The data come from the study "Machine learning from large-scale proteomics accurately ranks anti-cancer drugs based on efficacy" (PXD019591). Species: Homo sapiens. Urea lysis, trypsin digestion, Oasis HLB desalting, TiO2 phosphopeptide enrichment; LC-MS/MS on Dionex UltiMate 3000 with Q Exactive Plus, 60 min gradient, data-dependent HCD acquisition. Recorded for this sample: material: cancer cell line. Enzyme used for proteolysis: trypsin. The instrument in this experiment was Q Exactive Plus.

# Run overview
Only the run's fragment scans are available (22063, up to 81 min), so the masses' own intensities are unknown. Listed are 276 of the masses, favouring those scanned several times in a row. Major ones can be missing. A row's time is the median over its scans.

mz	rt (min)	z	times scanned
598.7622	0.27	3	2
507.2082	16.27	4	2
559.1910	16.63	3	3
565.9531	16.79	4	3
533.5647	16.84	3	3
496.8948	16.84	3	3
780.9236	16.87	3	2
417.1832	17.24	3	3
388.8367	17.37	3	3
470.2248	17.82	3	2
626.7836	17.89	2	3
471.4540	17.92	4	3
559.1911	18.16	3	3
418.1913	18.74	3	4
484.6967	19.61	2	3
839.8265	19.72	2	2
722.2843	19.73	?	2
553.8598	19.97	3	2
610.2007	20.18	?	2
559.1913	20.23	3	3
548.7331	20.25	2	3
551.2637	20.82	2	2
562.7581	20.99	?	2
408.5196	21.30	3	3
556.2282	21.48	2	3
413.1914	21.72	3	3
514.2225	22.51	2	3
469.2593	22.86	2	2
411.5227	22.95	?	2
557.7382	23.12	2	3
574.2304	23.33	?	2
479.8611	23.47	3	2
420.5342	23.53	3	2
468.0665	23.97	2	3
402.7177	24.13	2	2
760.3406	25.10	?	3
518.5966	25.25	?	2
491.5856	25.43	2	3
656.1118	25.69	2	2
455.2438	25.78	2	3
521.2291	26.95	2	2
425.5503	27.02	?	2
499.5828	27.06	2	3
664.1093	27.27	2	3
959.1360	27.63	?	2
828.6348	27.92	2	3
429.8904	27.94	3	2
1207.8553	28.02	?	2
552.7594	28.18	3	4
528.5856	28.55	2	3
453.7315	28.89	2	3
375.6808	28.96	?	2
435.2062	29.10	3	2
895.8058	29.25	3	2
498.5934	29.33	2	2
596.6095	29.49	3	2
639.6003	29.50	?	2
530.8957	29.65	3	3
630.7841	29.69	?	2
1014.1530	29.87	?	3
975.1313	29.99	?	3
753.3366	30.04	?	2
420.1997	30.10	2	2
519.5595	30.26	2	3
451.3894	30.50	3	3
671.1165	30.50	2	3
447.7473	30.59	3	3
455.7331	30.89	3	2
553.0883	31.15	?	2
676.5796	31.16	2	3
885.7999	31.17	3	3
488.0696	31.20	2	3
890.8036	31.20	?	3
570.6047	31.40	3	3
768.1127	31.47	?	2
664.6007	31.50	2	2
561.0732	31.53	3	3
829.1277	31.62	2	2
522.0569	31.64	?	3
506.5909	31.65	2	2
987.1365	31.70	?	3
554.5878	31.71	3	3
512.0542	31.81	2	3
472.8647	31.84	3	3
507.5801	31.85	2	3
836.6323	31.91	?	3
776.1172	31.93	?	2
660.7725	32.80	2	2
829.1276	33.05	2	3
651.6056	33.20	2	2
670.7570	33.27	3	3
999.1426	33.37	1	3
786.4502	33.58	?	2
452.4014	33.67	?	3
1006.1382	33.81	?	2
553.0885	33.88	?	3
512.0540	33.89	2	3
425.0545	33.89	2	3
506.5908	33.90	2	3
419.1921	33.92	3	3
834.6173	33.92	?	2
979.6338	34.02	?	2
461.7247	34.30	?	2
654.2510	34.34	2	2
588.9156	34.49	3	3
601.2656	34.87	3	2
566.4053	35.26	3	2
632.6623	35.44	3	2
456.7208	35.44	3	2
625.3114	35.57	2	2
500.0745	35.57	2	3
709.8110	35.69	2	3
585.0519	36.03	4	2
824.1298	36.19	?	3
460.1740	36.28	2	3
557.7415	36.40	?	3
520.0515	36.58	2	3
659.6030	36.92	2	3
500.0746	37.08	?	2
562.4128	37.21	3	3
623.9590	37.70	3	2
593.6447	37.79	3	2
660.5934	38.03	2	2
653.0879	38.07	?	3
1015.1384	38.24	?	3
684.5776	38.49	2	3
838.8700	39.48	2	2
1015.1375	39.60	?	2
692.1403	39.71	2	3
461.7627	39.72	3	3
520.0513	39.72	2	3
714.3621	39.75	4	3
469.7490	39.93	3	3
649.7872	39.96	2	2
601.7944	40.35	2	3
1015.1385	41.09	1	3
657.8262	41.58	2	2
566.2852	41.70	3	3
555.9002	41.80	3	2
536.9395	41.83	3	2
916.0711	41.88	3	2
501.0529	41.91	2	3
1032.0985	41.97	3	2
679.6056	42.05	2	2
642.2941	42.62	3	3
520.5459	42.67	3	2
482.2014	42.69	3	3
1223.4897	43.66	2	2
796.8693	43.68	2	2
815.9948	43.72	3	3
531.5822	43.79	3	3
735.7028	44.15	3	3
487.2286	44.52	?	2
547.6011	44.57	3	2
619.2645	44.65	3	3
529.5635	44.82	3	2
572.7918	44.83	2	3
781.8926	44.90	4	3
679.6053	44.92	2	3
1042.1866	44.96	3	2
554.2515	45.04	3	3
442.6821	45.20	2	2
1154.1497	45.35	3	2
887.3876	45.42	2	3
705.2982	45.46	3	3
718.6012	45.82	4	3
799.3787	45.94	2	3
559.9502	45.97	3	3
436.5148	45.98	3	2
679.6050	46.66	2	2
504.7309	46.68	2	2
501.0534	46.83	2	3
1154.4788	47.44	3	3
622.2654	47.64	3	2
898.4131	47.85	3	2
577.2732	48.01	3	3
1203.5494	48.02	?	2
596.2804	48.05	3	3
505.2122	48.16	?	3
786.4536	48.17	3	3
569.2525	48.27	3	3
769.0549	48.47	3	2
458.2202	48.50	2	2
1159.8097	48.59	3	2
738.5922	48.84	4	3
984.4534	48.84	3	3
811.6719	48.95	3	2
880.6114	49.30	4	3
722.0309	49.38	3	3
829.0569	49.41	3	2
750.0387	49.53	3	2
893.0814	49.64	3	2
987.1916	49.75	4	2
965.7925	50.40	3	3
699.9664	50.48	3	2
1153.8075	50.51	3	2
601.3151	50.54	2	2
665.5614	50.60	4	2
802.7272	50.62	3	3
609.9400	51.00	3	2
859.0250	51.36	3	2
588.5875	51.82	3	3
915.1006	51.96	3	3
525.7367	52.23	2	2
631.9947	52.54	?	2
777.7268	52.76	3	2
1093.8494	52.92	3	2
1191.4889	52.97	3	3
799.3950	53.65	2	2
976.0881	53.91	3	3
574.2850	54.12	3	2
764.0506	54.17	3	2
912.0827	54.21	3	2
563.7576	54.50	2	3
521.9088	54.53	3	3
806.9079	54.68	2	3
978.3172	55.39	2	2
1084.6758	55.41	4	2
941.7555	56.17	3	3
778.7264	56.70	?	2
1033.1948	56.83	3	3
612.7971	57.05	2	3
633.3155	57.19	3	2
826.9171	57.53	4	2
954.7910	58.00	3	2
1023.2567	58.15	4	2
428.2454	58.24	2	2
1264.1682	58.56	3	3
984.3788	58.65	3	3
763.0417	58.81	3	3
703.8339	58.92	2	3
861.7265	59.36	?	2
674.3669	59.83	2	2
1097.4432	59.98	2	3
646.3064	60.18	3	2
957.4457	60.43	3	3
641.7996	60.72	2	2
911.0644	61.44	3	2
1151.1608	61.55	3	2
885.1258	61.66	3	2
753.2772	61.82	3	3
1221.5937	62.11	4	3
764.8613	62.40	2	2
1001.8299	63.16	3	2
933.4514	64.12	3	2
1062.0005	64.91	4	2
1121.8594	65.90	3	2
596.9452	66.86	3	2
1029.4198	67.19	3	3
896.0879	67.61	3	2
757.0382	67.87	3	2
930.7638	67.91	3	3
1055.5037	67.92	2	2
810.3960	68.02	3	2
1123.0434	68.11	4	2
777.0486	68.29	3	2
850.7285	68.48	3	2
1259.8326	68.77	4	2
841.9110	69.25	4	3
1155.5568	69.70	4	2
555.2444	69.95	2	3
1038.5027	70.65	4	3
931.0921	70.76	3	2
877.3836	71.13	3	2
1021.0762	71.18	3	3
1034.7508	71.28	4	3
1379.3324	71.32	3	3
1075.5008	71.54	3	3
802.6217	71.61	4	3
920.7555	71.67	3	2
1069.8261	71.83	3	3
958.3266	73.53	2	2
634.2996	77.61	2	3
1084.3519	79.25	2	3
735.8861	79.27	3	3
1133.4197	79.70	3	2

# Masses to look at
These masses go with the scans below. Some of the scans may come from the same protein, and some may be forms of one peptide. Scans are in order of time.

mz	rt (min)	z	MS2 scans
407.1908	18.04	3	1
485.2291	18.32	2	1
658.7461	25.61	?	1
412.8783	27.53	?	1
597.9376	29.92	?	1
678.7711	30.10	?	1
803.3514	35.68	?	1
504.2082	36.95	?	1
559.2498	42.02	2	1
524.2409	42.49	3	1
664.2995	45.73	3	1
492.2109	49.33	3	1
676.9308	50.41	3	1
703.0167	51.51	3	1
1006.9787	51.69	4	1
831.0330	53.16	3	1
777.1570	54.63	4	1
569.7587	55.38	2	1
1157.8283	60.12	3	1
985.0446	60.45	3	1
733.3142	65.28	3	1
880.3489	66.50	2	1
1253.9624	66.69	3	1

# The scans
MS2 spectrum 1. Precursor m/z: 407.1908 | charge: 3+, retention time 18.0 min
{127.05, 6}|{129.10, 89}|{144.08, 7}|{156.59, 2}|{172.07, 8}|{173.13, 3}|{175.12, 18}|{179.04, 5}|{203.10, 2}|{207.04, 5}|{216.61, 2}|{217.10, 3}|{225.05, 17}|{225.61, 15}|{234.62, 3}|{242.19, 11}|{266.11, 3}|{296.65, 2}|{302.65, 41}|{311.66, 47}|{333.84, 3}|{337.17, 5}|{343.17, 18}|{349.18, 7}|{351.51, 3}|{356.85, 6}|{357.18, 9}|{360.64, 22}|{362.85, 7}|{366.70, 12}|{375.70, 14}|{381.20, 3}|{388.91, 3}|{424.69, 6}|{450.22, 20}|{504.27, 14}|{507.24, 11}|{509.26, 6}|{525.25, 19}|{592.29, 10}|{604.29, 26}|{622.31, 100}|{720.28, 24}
Marked peaks: {"a2": 144.08, "y2^2": 156.59, "b2": 172.07, "y1": 175.12, "y4-98^2": 234.62, "LK internal": 242.19, "y6-98^2": 311.66, "y6^2": 360.64, "y7-98^2": 375.70, "y3-98": 381.20, "y7^2": 424.69, "y10-98^2": 504.27, "y5-98": 525.25, "y6-98": 622.31, "y6": 720.28}
Proposed peptide: NGSLKPGSS(ph)HR
Posterior probability: 50%
Other candidates: NGSLKPGS(ph)SHR, 45%

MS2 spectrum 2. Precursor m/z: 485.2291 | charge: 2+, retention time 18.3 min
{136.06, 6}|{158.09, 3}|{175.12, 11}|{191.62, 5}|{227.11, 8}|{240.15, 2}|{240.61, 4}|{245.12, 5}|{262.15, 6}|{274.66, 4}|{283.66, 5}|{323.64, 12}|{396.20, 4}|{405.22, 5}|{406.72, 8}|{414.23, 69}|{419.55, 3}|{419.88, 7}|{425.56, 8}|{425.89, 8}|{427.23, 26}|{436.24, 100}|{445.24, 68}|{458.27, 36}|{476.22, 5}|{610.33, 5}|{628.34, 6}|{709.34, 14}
Marked peaks: {"y1-17": 158.09, "y1": 175.12, "b2-17": 227.11, "y2-17": 245.12, "y2": 262.15, "p-98^2": 436.24, "y4": 458.27, "p-18^2": 476.22, "b6-98": 610.33, "y6-98": 628.34}
Proposed peptide: SRTS(ph)PVSR
Posterior probability: 95%
Other candidates: n/a

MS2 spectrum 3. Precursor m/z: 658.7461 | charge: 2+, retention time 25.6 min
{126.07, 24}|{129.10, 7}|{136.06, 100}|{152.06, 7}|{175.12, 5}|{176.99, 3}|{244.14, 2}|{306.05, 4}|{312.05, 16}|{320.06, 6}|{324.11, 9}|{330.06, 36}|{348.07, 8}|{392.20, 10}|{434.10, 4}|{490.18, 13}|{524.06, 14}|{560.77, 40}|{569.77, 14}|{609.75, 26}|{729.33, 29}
Marked peaks: {"y1": 175.12, "b2": 324.11, "b4-98": 490.18, "p-98^2": 609.75, "y6": 729.33}
Proposed peptide: RS(ph)PS(ph)PPEAC(cam)R
Posterior probability: 90%
Other candidates: n/a

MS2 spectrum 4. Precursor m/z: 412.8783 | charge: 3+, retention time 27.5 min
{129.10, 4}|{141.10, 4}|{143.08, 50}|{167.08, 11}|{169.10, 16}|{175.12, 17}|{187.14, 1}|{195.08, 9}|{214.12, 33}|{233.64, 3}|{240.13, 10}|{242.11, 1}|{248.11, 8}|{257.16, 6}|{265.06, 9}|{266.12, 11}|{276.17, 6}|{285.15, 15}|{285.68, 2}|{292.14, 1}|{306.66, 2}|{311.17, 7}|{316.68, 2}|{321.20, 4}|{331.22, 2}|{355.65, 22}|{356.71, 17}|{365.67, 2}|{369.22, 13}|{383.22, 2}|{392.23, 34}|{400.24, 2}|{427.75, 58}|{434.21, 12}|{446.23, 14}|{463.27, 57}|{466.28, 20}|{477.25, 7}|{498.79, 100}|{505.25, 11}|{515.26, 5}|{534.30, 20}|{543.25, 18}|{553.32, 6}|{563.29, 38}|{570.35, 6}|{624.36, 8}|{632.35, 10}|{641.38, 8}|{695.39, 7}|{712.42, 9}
Marked peaks: {"b2": 143.08, "y1": 175.12, "b3": 214.12, "a4": 257.16, "b4": 285.15, "y5-98^2": 285.68, "y6-98^2": 321.20, "y2": 331.22, "y7-98^2": 356.71, "y8-98^2": 392.23, "y3-98": 400.24, "y9-98^2": 427.75, "y10-98^2": 463.27, "y11-98^2": 498.79, "y12-98^2": 534.30, "y5-98": 570.35, "y6-98": 641.38, "y7-98": 712.42}
Proposed peptide: AAAAAAAAAVS(ph)RR
Posterior probability: 99%
Other candidates: n/a

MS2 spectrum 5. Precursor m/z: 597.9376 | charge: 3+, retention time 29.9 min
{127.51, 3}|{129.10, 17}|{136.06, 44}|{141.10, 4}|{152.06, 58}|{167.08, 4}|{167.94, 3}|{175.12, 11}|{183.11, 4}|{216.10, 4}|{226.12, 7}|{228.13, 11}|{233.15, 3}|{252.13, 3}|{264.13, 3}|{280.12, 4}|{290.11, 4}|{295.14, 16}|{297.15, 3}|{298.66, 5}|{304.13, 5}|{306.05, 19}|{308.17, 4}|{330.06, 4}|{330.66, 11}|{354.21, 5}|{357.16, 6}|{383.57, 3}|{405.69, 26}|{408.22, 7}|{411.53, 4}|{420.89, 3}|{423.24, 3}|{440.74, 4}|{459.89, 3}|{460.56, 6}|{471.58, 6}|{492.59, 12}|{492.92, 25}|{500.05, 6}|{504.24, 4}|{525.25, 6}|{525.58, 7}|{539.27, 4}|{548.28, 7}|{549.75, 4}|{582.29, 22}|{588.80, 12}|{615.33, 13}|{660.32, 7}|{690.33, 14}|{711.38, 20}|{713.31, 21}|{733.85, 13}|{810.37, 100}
Marked peaks: {"y1": 175.12, "b2": 228.13, "PPG internal": 252.13, "y4^2": 280.12, "b3-18": 297.15, "PQK internal": 354.21, "y6^2": 357.16, "y7^2": 405.69, "y9-17^2": 525.25, "y10^2": 582.29, "y12-98^2": 690.33, "y6": 713.31, "y13-98^2": 733.85, "y7": 810.37}
Proposed peptide: INSFS(ph)PQKPPGHC(cam)SR
Posterior probability: 95%
Other candidates: n/a

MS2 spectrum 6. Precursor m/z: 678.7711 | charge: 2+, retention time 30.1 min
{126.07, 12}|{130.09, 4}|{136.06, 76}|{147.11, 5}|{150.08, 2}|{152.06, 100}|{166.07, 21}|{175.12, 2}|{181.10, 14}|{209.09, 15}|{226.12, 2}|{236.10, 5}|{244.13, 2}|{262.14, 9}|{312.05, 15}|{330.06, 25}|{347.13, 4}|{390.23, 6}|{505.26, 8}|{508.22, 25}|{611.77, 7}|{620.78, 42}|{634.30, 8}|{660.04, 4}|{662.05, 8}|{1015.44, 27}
Marked peaks: {"y1-17": 130.09, "y1": 147.11, "a2": 181.10, "b2": 209.09, "y2-18": 244.13, "y2": 262.14, "y3": 390.23, "y4": 505.26, "y5": 634.30}
Proposed peptide: (pyro)-QPSS(ph)PYEDKDK
Posterior probability: 75%
Other candidates: (pyro)-QPS(ph)SPYEDKDK, 20%

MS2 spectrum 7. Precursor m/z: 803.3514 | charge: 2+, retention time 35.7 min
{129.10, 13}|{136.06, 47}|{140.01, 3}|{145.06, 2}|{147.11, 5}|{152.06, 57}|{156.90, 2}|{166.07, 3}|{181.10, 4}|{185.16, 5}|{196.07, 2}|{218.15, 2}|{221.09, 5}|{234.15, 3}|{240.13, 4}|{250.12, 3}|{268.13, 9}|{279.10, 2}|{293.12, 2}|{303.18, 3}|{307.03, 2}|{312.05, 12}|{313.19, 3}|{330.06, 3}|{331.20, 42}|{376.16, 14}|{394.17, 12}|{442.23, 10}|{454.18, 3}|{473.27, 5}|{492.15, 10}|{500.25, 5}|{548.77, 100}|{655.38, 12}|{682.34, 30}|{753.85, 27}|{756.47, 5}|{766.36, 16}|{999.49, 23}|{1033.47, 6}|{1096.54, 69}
Marked peaks: {"y1-18": 129.10, "b2": 145.06, "y1": 147.11, "y2": 234.15, "y3-18": 313.19, "y3": 331.20, "y4-17": 442.23, "b5-18": 492.15, "y9^2": 500.25, "y10^2": 548.77, "y6": 655.38, "y13-98^2": 682.34, "y9": 999.49, "y10": 1096.54}
Proposed peptide: GSS(ph)PTPPC(cam)SPVQPSK
Posterior probability: 95%
Other candidates: n/a

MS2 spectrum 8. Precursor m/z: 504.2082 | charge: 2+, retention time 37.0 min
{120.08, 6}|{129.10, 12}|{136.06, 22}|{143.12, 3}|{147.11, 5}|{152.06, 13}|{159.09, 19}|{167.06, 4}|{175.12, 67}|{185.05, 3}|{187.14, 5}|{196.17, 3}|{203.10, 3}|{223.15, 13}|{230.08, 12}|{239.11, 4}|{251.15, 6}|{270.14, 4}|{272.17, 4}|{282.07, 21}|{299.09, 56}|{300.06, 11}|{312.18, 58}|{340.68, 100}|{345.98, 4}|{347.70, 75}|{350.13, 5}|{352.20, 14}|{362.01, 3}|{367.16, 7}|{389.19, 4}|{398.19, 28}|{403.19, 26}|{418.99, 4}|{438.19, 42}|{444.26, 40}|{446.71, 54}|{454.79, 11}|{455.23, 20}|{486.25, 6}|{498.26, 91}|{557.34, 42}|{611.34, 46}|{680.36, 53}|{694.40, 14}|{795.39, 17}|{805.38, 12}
Marked peaks: {"imm W": 159.09, "y1": 175.12, "b2": 230.08, "b3-98": 299.09, "y2": 312.18, "y5-98^2": 340.68, "y3": 498.26, "y4": 611.34, "y5-98": 680.36, "y6-98": 795.39}
Proposed peptide: NDS(ph)LWHR
Posterior probability: 99%
Other candidates: n/a

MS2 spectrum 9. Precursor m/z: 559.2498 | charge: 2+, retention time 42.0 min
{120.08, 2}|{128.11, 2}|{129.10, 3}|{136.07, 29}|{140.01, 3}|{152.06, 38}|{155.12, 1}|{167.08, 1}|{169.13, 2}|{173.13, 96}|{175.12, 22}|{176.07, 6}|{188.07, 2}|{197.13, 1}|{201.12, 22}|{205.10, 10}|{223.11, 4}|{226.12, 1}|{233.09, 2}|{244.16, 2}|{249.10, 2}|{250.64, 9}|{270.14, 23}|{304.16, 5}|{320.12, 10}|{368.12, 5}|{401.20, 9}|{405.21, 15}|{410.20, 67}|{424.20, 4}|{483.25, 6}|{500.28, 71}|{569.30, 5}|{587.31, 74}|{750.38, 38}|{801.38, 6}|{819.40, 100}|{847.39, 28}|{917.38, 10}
Marked peaks: {"PV-28 internal": 169.13, "a2": 173.13, "y1": 175.12, "PV internal": 197.13, "b2": 201.12, "y4^2": 250.64, "b3-98": 270.14, "y2": 304.16, "b3": 368.12, "y7-98^2": 410.20, "y4-17": 483.25, "y4": 500.28, "y5": 587.31, "y6": 750.38, "y7-98": 819.40, "y7": 917.38}
Proposed peptide: SLS(ph)YSPVER
Posterior probability: 99%
Other candidates: n/a

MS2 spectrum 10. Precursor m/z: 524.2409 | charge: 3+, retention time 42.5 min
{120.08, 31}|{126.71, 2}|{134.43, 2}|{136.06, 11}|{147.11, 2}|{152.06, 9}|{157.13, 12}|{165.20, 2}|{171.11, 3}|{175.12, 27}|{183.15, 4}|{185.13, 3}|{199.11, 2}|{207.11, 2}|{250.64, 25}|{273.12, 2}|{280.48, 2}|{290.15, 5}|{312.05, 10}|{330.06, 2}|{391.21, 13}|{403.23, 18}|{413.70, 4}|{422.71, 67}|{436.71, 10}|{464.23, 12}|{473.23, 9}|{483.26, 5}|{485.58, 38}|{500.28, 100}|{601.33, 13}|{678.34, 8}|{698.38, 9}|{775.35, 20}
Marked peaks: {"imm F": 120.08, "PT-28 internal": 171.11, "y1": 175.12, "PT internal": 199.11, "a2": 207.11, "y4^2": 250.64, "y2-17": 273.12, "y2": 290.15, "b3": 391.21, "y3": 403.23, "b8-98^2": 436.71, "y4-17": 483.26, "y4": 500.28, "y5": 601.33, "y6": 698.38, "b7-98": 775.35}
Proposed peptide: FSRPSMS(ph)PTPLDR
Posterior probability: 80%
Other candidates: FSRPS(ph)MSPTPLDR, 15%

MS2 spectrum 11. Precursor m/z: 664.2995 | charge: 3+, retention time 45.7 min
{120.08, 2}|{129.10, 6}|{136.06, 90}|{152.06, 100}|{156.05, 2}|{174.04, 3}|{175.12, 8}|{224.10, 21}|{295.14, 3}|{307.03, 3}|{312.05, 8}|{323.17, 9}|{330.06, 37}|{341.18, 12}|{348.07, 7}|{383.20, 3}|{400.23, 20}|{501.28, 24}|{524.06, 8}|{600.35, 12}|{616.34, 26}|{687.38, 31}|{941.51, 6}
Marked peaks: {"y1": 175.12, "y3-17": 383.20, "y3": 400.23, "y4": 501.28, "y5": 600.35, "y6": 687.38}
Proposed peptide: (pyro)-QGSITS(ph)PQANEQSVTPQR
Posterior probability: 70%
Other candidates: (pyro)-QGSIT(ph)SPQANEQSVTPQR, 10%; (pyro)-QGS(ph)ITSPQANEQSVTPQR, 10%

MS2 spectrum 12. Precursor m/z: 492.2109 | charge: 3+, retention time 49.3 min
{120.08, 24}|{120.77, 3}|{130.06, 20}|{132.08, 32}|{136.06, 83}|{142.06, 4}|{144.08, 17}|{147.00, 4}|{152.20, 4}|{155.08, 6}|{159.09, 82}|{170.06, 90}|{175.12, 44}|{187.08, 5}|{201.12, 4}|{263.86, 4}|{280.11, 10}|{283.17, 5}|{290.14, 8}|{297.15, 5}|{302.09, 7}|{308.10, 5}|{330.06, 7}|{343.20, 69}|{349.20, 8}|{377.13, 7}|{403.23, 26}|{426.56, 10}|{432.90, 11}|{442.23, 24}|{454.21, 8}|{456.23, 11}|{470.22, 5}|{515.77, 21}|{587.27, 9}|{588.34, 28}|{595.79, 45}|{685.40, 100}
Marked peaks: {"imm F": 120.08, "PG internal": 155.08, "imm W": 159.09, "y1": 175.12, "C(cam)F-28 internal": 280.11, "PGK internal": 283.17, "y2": 290.14, "C(cam)F internal": 308.10, "y6^2": 343.20, "y3": 403.23, "y8-98^2": 442.23, "y9-98^2": 515.77, "y5": 588.34, "y10-98^2": 595.79, "y6": 685.40}
Proposed peptide: WC(cam)FS(ph)EPGKLDR
Posterior probability: 99%
Other candidates: n/a

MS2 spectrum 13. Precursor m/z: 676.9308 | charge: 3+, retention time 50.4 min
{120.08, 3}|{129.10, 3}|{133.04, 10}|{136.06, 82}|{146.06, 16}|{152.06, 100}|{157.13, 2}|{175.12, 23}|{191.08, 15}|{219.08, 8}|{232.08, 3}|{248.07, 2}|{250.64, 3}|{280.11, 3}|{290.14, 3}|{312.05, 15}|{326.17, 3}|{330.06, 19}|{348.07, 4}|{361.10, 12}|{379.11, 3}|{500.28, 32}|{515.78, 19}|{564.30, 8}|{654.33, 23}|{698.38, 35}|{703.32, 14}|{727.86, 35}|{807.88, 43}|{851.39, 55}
Marked peaks: {"imm F": 120.08, "imm C(cam)": 133.04, "y1": 175.12, "a2": 191.08, "b2": 219.08, "y4^2": 250.64, "y2": 290.14, "b3-18": 361.10, "b3": 379.11, "y4": 500.28, "y6": 698.38, "y12-98^2": 703.32}
Proposed peptide: MSC(cam)FSRPS(ph)MS(ph)PTPLDR
Posterior probability: 55%
Other candidates: MSC(cam)FS(ph)RPSMS(ph)PTPLDR, 30%; something unlisted, 15%

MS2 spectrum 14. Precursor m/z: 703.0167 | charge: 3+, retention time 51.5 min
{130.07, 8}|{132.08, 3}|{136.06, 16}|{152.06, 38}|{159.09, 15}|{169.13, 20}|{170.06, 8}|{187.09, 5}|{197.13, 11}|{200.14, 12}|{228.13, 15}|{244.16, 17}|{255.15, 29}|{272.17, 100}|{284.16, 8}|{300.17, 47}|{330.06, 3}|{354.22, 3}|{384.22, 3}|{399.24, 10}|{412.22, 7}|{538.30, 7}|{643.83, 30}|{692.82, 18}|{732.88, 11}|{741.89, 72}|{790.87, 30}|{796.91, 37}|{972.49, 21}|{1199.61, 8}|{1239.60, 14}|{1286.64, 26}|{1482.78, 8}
Marked peaks: {"imm W": 159.09, "PV-28 internal": 169.13, "PV internal": 197.13, "VQ internal": 228.13, "y2": 244.16, "a2": 272.17, "PVS internal": 284.16, "b2": 300.17, "y4-98": 384.22, "b3": 399.24, "QPVS internal": 412.22, "y6-98": 538.30, "y13-98^2": 643.83, "y13^2": 692.82, "y15-98^2": 741.89, "y15^2": 790.87, "y9-98": 972.49, "y12-98": 1199.61, "y13-98": 1286.64, "y15-98": 1482.78}
Proposed peptide: WIVQPVSGAVYDRPGAS(ph)PK
Posterior probability: 98%
Other candidates: n/a

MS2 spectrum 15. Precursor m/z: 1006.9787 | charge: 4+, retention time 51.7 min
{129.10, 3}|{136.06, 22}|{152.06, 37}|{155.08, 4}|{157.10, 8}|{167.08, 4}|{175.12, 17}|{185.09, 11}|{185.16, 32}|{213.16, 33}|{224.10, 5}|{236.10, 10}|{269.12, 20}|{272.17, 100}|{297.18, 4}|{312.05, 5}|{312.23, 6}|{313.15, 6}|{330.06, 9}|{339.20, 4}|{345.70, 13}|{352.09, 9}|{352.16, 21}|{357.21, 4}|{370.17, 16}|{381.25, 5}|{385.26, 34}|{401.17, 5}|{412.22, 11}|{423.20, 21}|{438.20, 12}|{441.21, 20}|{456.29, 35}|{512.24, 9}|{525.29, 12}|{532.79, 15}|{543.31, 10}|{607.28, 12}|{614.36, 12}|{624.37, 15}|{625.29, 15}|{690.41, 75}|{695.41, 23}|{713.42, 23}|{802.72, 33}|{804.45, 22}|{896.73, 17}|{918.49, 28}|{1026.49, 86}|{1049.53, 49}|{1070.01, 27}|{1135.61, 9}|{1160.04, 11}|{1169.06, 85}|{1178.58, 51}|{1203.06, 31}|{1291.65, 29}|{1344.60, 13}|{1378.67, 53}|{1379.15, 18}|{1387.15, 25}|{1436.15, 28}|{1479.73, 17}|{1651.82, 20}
Marked peaks: {"VG-28 internal": 129.10, "PG internal": 155.08, "VG internal": 157.10, "PS-18 internal": 167.08, "y1": 175.12, "PS internal": 185.09, "a2": 185.16, "b2": 213.16, "PGN internal": 269.12, "y2": 272.17, "y5^2": 297.18, "b3": 312.23, "y6^2": 345.70, "PSS(ph) internal": 352.09, "PGNT internal": 370.17, "y3": 385.26, "PTSD internal": 401.17, "PGNTA internal": 441.21, "y4": 456.29, "b6": 543.31, "b7-18": 624.37, "y6": 690.41, "b8-18": 695.41, "b8": 713.42, "y7": 804.45, "y25^3": 896.73, "y8": 918.49, "y19^2": 1026.49, "y9": 1049.53, "y20^2": 1070.01, "b13-18": 1135.61, "y22^2": 1169.06, "y10": 1178.58, "y11": 1291.65, "y25^2": 1344.60, "y13": 1479.73, "y15": 1651.82}
Proposed peptide: IVVGSSVAPGNTAPSPSS(ph)PTSPTSDATTSLEMNNPHAIPR
Posterior probability: 50%
Other candidates: IVVGSSVAPGNT(ph)APSPSSPTSPTSDATTSLEMNNPHAIPR, 20%; IVVGSSVAPGNTAPS(ph)PSSPTSPTSDATTSLEMNNPHAIPR, 15%; IVVGSSVAPGNTAPSPS(ph)SPTSPTSDATTSLEMNNPHAIPR, 10%

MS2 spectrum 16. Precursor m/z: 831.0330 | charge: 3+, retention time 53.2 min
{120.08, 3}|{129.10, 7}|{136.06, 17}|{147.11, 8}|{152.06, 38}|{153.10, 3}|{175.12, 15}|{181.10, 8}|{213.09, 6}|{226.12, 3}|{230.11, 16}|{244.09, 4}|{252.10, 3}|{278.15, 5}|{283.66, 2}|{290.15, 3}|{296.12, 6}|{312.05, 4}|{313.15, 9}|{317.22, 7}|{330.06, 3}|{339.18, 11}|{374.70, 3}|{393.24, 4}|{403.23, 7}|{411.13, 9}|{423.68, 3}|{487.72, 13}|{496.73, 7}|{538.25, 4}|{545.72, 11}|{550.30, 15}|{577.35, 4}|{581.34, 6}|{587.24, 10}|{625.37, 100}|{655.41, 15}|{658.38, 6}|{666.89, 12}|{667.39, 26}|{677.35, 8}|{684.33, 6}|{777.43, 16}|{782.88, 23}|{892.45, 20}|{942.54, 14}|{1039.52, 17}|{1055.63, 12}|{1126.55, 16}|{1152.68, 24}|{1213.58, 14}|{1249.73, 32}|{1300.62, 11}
Marked peaks: {"imm F": 120.08, "y1": 175.12, "y2": 290.15, "b6-98^2": 339.18, "b7-98^2": 374.70, "b3": 393.24, "y3": 403.23, "b7^2": 423.68, "b9-98^2": 496.73, "b9^2": 545.72, "y4": 550.30, "b10-18^2": 587.24, "b6-98": 677.35, "y6": 777.43, "y7": 892.45, "y8": 1039.52, "y9": 1126.55, "y10": 1213.58, "y11": 1300.62}
Proposed peptide: HRVS(ph)SQAEDTSSSFDNLFIDR
Posterior probability: 50%
Other candidates: HRVSS(ph)QAEDTSSSFDNLFIDR, 45%

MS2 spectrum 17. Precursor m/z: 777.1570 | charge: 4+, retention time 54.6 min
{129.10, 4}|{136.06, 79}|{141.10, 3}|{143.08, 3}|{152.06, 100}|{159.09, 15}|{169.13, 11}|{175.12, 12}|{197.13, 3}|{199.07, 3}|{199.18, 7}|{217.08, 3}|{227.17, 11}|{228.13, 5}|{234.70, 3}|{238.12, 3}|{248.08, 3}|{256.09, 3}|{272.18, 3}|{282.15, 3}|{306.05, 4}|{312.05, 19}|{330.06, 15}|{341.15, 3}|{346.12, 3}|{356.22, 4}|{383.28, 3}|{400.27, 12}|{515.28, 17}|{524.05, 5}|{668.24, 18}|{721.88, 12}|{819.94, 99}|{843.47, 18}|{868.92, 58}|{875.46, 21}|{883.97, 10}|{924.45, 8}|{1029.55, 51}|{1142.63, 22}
Marked peaks: {"imm W": 159.09, "PV-28 internal": 169.13, "y1": 175.12, "PV internal": 197.13, "a2": 199.18, "b2": 227.17, "VQ internal": 228.13, "b3": 383.28, "y3": 400.27, "b8^2": 515.28, "y14-98^2": 721.88, "y16-98^2": 819.94, "b7": 843.47, "y16^2": 868.92, "y17-98^2": 883.97, "y17-17^2": 924.45, "b8": 1029.55, "b9": 1142.63}
Proposed peptide: LIRPEYAWIVQPVSGAVYDRPGAS(ph)PKR
Posterior probability: 70%
Other candidates: LIRPEYAWIVQPVS(ph)GAVYDRPGASPKR, 20%

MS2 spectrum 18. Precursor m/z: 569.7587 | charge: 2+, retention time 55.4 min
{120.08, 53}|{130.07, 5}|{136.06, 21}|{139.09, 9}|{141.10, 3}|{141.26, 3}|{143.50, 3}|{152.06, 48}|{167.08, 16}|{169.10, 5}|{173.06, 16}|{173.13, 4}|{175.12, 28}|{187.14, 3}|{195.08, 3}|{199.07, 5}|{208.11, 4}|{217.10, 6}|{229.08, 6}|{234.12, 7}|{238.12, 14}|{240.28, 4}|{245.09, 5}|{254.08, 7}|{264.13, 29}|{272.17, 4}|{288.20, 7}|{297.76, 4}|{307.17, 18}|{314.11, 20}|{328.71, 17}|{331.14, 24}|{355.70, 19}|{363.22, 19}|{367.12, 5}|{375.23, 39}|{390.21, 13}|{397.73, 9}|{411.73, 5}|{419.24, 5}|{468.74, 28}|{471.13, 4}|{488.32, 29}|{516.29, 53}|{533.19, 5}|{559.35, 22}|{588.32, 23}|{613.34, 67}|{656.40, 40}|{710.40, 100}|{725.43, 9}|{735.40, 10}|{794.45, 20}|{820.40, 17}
Marked peaks: {"imm F": 120.08, "y1": 175.12, "a2": 234.12, "b2-17": 245.09, "y2": 272.17, "y5^2": 307.17, "b3-98": 331.14, "y6^2": 355.70, "y7-98^2": 390.21, "y3": 419.24, "y4": 516.29, "y5": 613.34, "y6": 710.40}
Proposed peptide: NFS(ph)PPPFPR
Posterior probability: 99%
Other candidates: n/a

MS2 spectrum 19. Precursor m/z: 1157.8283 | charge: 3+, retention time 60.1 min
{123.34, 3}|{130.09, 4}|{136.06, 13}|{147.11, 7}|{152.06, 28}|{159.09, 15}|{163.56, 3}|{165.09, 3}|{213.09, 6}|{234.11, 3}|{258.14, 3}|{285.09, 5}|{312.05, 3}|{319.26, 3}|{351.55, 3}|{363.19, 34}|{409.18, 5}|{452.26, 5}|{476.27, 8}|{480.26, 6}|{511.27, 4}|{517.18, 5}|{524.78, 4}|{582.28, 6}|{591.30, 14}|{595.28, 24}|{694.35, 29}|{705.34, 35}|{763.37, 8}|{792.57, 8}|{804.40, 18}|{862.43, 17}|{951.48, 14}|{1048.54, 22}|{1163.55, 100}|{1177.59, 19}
Marked peaks: {"y1-17": 130.09, "y1": 147.11, "imm W": 159.09, "DP internal": 213.09, "y2-18": 258.14, "y3": 363.19, "a5": 452.26, "y4": 476.27, "b5": 480.26, "b11-98^2": 524.78, "y10^2": 582.28, "y5": 591.30, "b6": 595.28, "b7": 694.35, "y6": 705.34, "b8-98": 763.37, "y7": 804.40, "b9-98": 862.43, "y8": 951.48, "b11-98": 1048.54, "y10": 1163.55, "b12-98": 1177.59}
Proposed peptide: SVVGHDVS(ph)VSVETQGDDWDTDPDFVNDISEK
Posterior probability: 70%
Other candidates: SVVGHDVSVS(ph)VETQGDDWDTDPDFVNDISEK, 25%

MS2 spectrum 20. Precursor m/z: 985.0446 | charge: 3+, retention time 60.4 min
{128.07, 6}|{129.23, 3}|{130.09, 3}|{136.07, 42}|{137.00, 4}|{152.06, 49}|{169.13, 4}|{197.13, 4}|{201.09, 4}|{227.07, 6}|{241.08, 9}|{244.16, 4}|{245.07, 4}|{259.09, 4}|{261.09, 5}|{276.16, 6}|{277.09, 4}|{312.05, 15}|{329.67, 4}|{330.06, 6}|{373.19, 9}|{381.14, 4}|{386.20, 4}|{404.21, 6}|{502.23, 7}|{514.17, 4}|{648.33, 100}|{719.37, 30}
Marked peaks: {"y1-17": 130.09, "EA internal": 201.09, "ED-18 internal": 227.07, "EE-18 internal": 241.08, "ED internal": 245.07, "EE internal": 259.09, "b2": 261.09, "y2": 276.16, "M(ox)E internal": 277.09, "PFQ internal": 373.19, "y3-18": 386.20, "y3": 404.21, "PFQE internal": 502.23, "y5": 648.33, "y6": 719.37}
Proposed peptide: EMLM(ox)EDVGS(ph)EEEQEEEDEAPFQEK
Posterior probability: 40%
Other candidates: EM(ox)LMEDVGS(ph)EEEQEEEDEAPFQEK, 20%; something unlisted, 40%

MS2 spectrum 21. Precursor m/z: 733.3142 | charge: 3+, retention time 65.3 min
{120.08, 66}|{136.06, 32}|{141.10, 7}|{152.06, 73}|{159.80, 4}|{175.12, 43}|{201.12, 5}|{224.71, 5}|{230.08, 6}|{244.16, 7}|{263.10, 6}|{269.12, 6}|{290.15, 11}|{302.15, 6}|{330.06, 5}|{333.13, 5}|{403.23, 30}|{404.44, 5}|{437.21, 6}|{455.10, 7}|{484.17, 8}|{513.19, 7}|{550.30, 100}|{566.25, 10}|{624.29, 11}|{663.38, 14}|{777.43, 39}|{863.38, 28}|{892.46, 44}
Marked peaks: {"imm F": 120.08, "y1": 175.12, "DN internal": 230.08, "FD internal": 263.10, "y2": 290.15, "y3": 403.23, "y4": 550.30, "y5": 663.38, "y6": 777.43, "y7": 892.46}
Proposed peptide: VSSQAEDTSS(ph)SFDNLFIDR
Posterior probability: 20%
Other candidates: VSSQAEDTS(ph)SSFDNLFIDR, 15%; VSSQAEDTSSS(ph)FDNLFIDR, 15%; VS(ph)SQAEDTSSSFDNLFIDR, 15%; something unlisted, 35%

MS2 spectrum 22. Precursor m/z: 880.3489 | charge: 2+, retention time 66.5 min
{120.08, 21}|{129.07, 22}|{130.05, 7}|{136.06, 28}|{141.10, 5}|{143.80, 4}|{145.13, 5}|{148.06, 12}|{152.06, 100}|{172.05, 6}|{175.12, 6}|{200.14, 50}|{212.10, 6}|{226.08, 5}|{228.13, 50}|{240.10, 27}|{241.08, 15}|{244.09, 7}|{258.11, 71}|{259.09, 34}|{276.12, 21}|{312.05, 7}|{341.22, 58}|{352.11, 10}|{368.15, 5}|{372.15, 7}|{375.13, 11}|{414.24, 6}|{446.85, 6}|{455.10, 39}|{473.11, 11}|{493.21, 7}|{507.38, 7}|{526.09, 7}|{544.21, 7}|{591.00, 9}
Marked peaks: {"y1-18": 130.05, "y1": 148.06, "a2": 200.14, "NE-18 internal": 226.08, "b2": 228.13, "NE internal": 244.09, "y2-18": 258.11, "y2-17": 259.09, "y2": 276.12, "b3": 341.22, "NEQ internal": 372.15, "EMN internal": 375.13}
Proposed peptide: NILVS(ph)DMEMNEQQE
Posterior probability: 90%
Other candidates: n/a

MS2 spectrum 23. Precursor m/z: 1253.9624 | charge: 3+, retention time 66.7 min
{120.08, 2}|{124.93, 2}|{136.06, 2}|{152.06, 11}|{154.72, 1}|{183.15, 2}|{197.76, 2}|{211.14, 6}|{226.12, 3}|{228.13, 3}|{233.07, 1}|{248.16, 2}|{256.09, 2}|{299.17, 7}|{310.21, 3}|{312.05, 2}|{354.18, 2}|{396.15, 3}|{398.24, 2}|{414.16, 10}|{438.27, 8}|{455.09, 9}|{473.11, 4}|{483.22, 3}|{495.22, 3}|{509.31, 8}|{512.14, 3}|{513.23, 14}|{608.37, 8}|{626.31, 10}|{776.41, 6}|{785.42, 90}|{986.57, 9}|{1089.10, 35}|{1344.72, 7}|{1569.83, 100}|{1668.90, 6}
Marked peaks: {"imm F": 120.08, "IP-28 internal": 183.15, "IP internal": 211.14, "PQ internal": 226.12, "VQ internal": 228.13, "y2": 248.16, "VQA internal": 299.17, "PIV internal": 310.21, "PQGA internal": 354.18, "VQAV internal": 398.24, "b5-98": 414.16, "PIVQ internal": 438.27, "PIVQA internal": 509.31, "b5": 512.14, "b6-98": 513.23, "PIVQAV internal": 608.37, "b7-98": 626.31, "y14-18^2": 776.41, "y14^2": 785.42, "y8": 986.57, "y20^2": 1089.10, "y12": 1344.72, "y14": 1569.83, "y15": 1668.90}
Proposed peptide: S(ph)ASGEVLGSWGGSGGTIPIVQAVPQGAETPRPLFQTK
Posterior probability: 50%
Other candidates: SAS(ph)GEVLGSWGGSGGTIPIVQAVPQGAETPRPLFQTK, 35%

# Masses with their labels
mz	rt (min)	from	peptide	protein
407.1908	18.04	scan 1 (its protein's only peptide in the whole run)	NGSLKPGSS(ph)HR (site uncertain)	BTK (rests on one peptide)
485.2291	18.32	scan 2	SRTS(ph)PVSR	SRRM2
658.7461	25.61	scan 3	RS(ph)PS(ph)PPEAC(cam)R	IRF8
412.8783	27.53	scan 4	AAAAAAAAAVS(ph)RR	ZFP91
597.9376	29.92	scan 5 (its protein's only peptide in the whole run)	INSFS(ph)PQKPPGHC(cam)SR	BRIP1 (rests on one peptide)
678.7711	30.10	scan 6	(pyro)-QPSS(ph)PYEDKDK (site uncertain)	SRRM2
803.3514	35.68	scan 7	GSS(ph)PTPPC(cam)SPVQPSK	STAU2
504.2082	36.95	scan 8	NDS(ph)LWHR	MFF
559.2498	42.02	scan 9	SLS(ph)YSPVER	SRRM2
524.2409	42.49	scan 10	FSRPSMS(ph)PTPLDR (site uncertain)	SRRM2
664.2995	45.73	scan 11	(pyro)-QGSITS(ph)PQANEQSVTPQR (site uncertain)	SRRM2
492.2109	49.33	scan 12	WC(cam)FS(ph)EPGKLDR	SHROOM1
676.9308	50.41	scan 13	MSC(cam)FSRPS(ph)MS(ph)PTPLDR (site uncertain)	SRRM2
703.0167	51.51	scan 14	WIVQPVSGAVYDRPGAS(ph)PK	NUP160
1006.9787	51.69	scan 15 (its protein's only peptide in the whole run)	IVVGSSVAPGNTAPSPSS(ph)PTSPTSDATTSLEMNNPHAIPR (site uncertain)	NUMB (rests on one peptide)
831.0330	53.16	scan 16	HRVS(ph)SQAEDTSSSFDNLFIDR (site uncertain)	POLR2M
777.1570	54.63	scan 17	LIRPEYAWIVQPVSGAVYDRPGAS(ph)PKR (site uncertain)	NUP160
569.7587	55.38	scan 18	NFS(ph)PPPFPR	CCDC125
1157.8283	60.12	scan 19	SVVGHDVS(ph)VSVETQGDDWDTDPDFVNDISEK (site uncertain)	HCLS1
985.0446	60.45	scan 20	EMLM(ox)EDVGS(ph)EEEQEEEDEAPFQEK (only a guess)	NUCKS1, if the peptide is right
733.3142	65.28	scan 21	VSSQAEDTSS(ph)SFDNLFIDR (only a guess)	POLR2M, if the peptide is right
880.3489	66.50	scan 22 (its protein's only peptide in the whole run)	NILVS(ph)DMEMNEQQE	MRC2 (rests on one peptide)
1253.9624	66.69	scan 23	S(ph)ASGEVLGSWGGSGGTIPIVQAVPQGAETPRPLFQTK (site uncertain)	SHROOM1

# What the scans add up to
- Scans 2, 6, 9, 10, 11 and 13: 6 peptides of Serine/arginine repetitive matrix protein 2 (SRRM2, Q9UQ35). These scans cover residues 330-340, 852-869, 1890-1897, 2114-2129 and 2690-2698 of its 2752 residues.
- Scans 12 and 23: 2 peptides of Protein Shroom1 (SHROOM1, Q2M3G4). These scans cover residues 221-231 and 306-342 of its 852 residues.
- Scans 14 and 17: 2 peptides of Nuclear pore complex protein Nup160 (NUP160, Q12769). These scans cover residues 1134-1160 of its 1436 residues.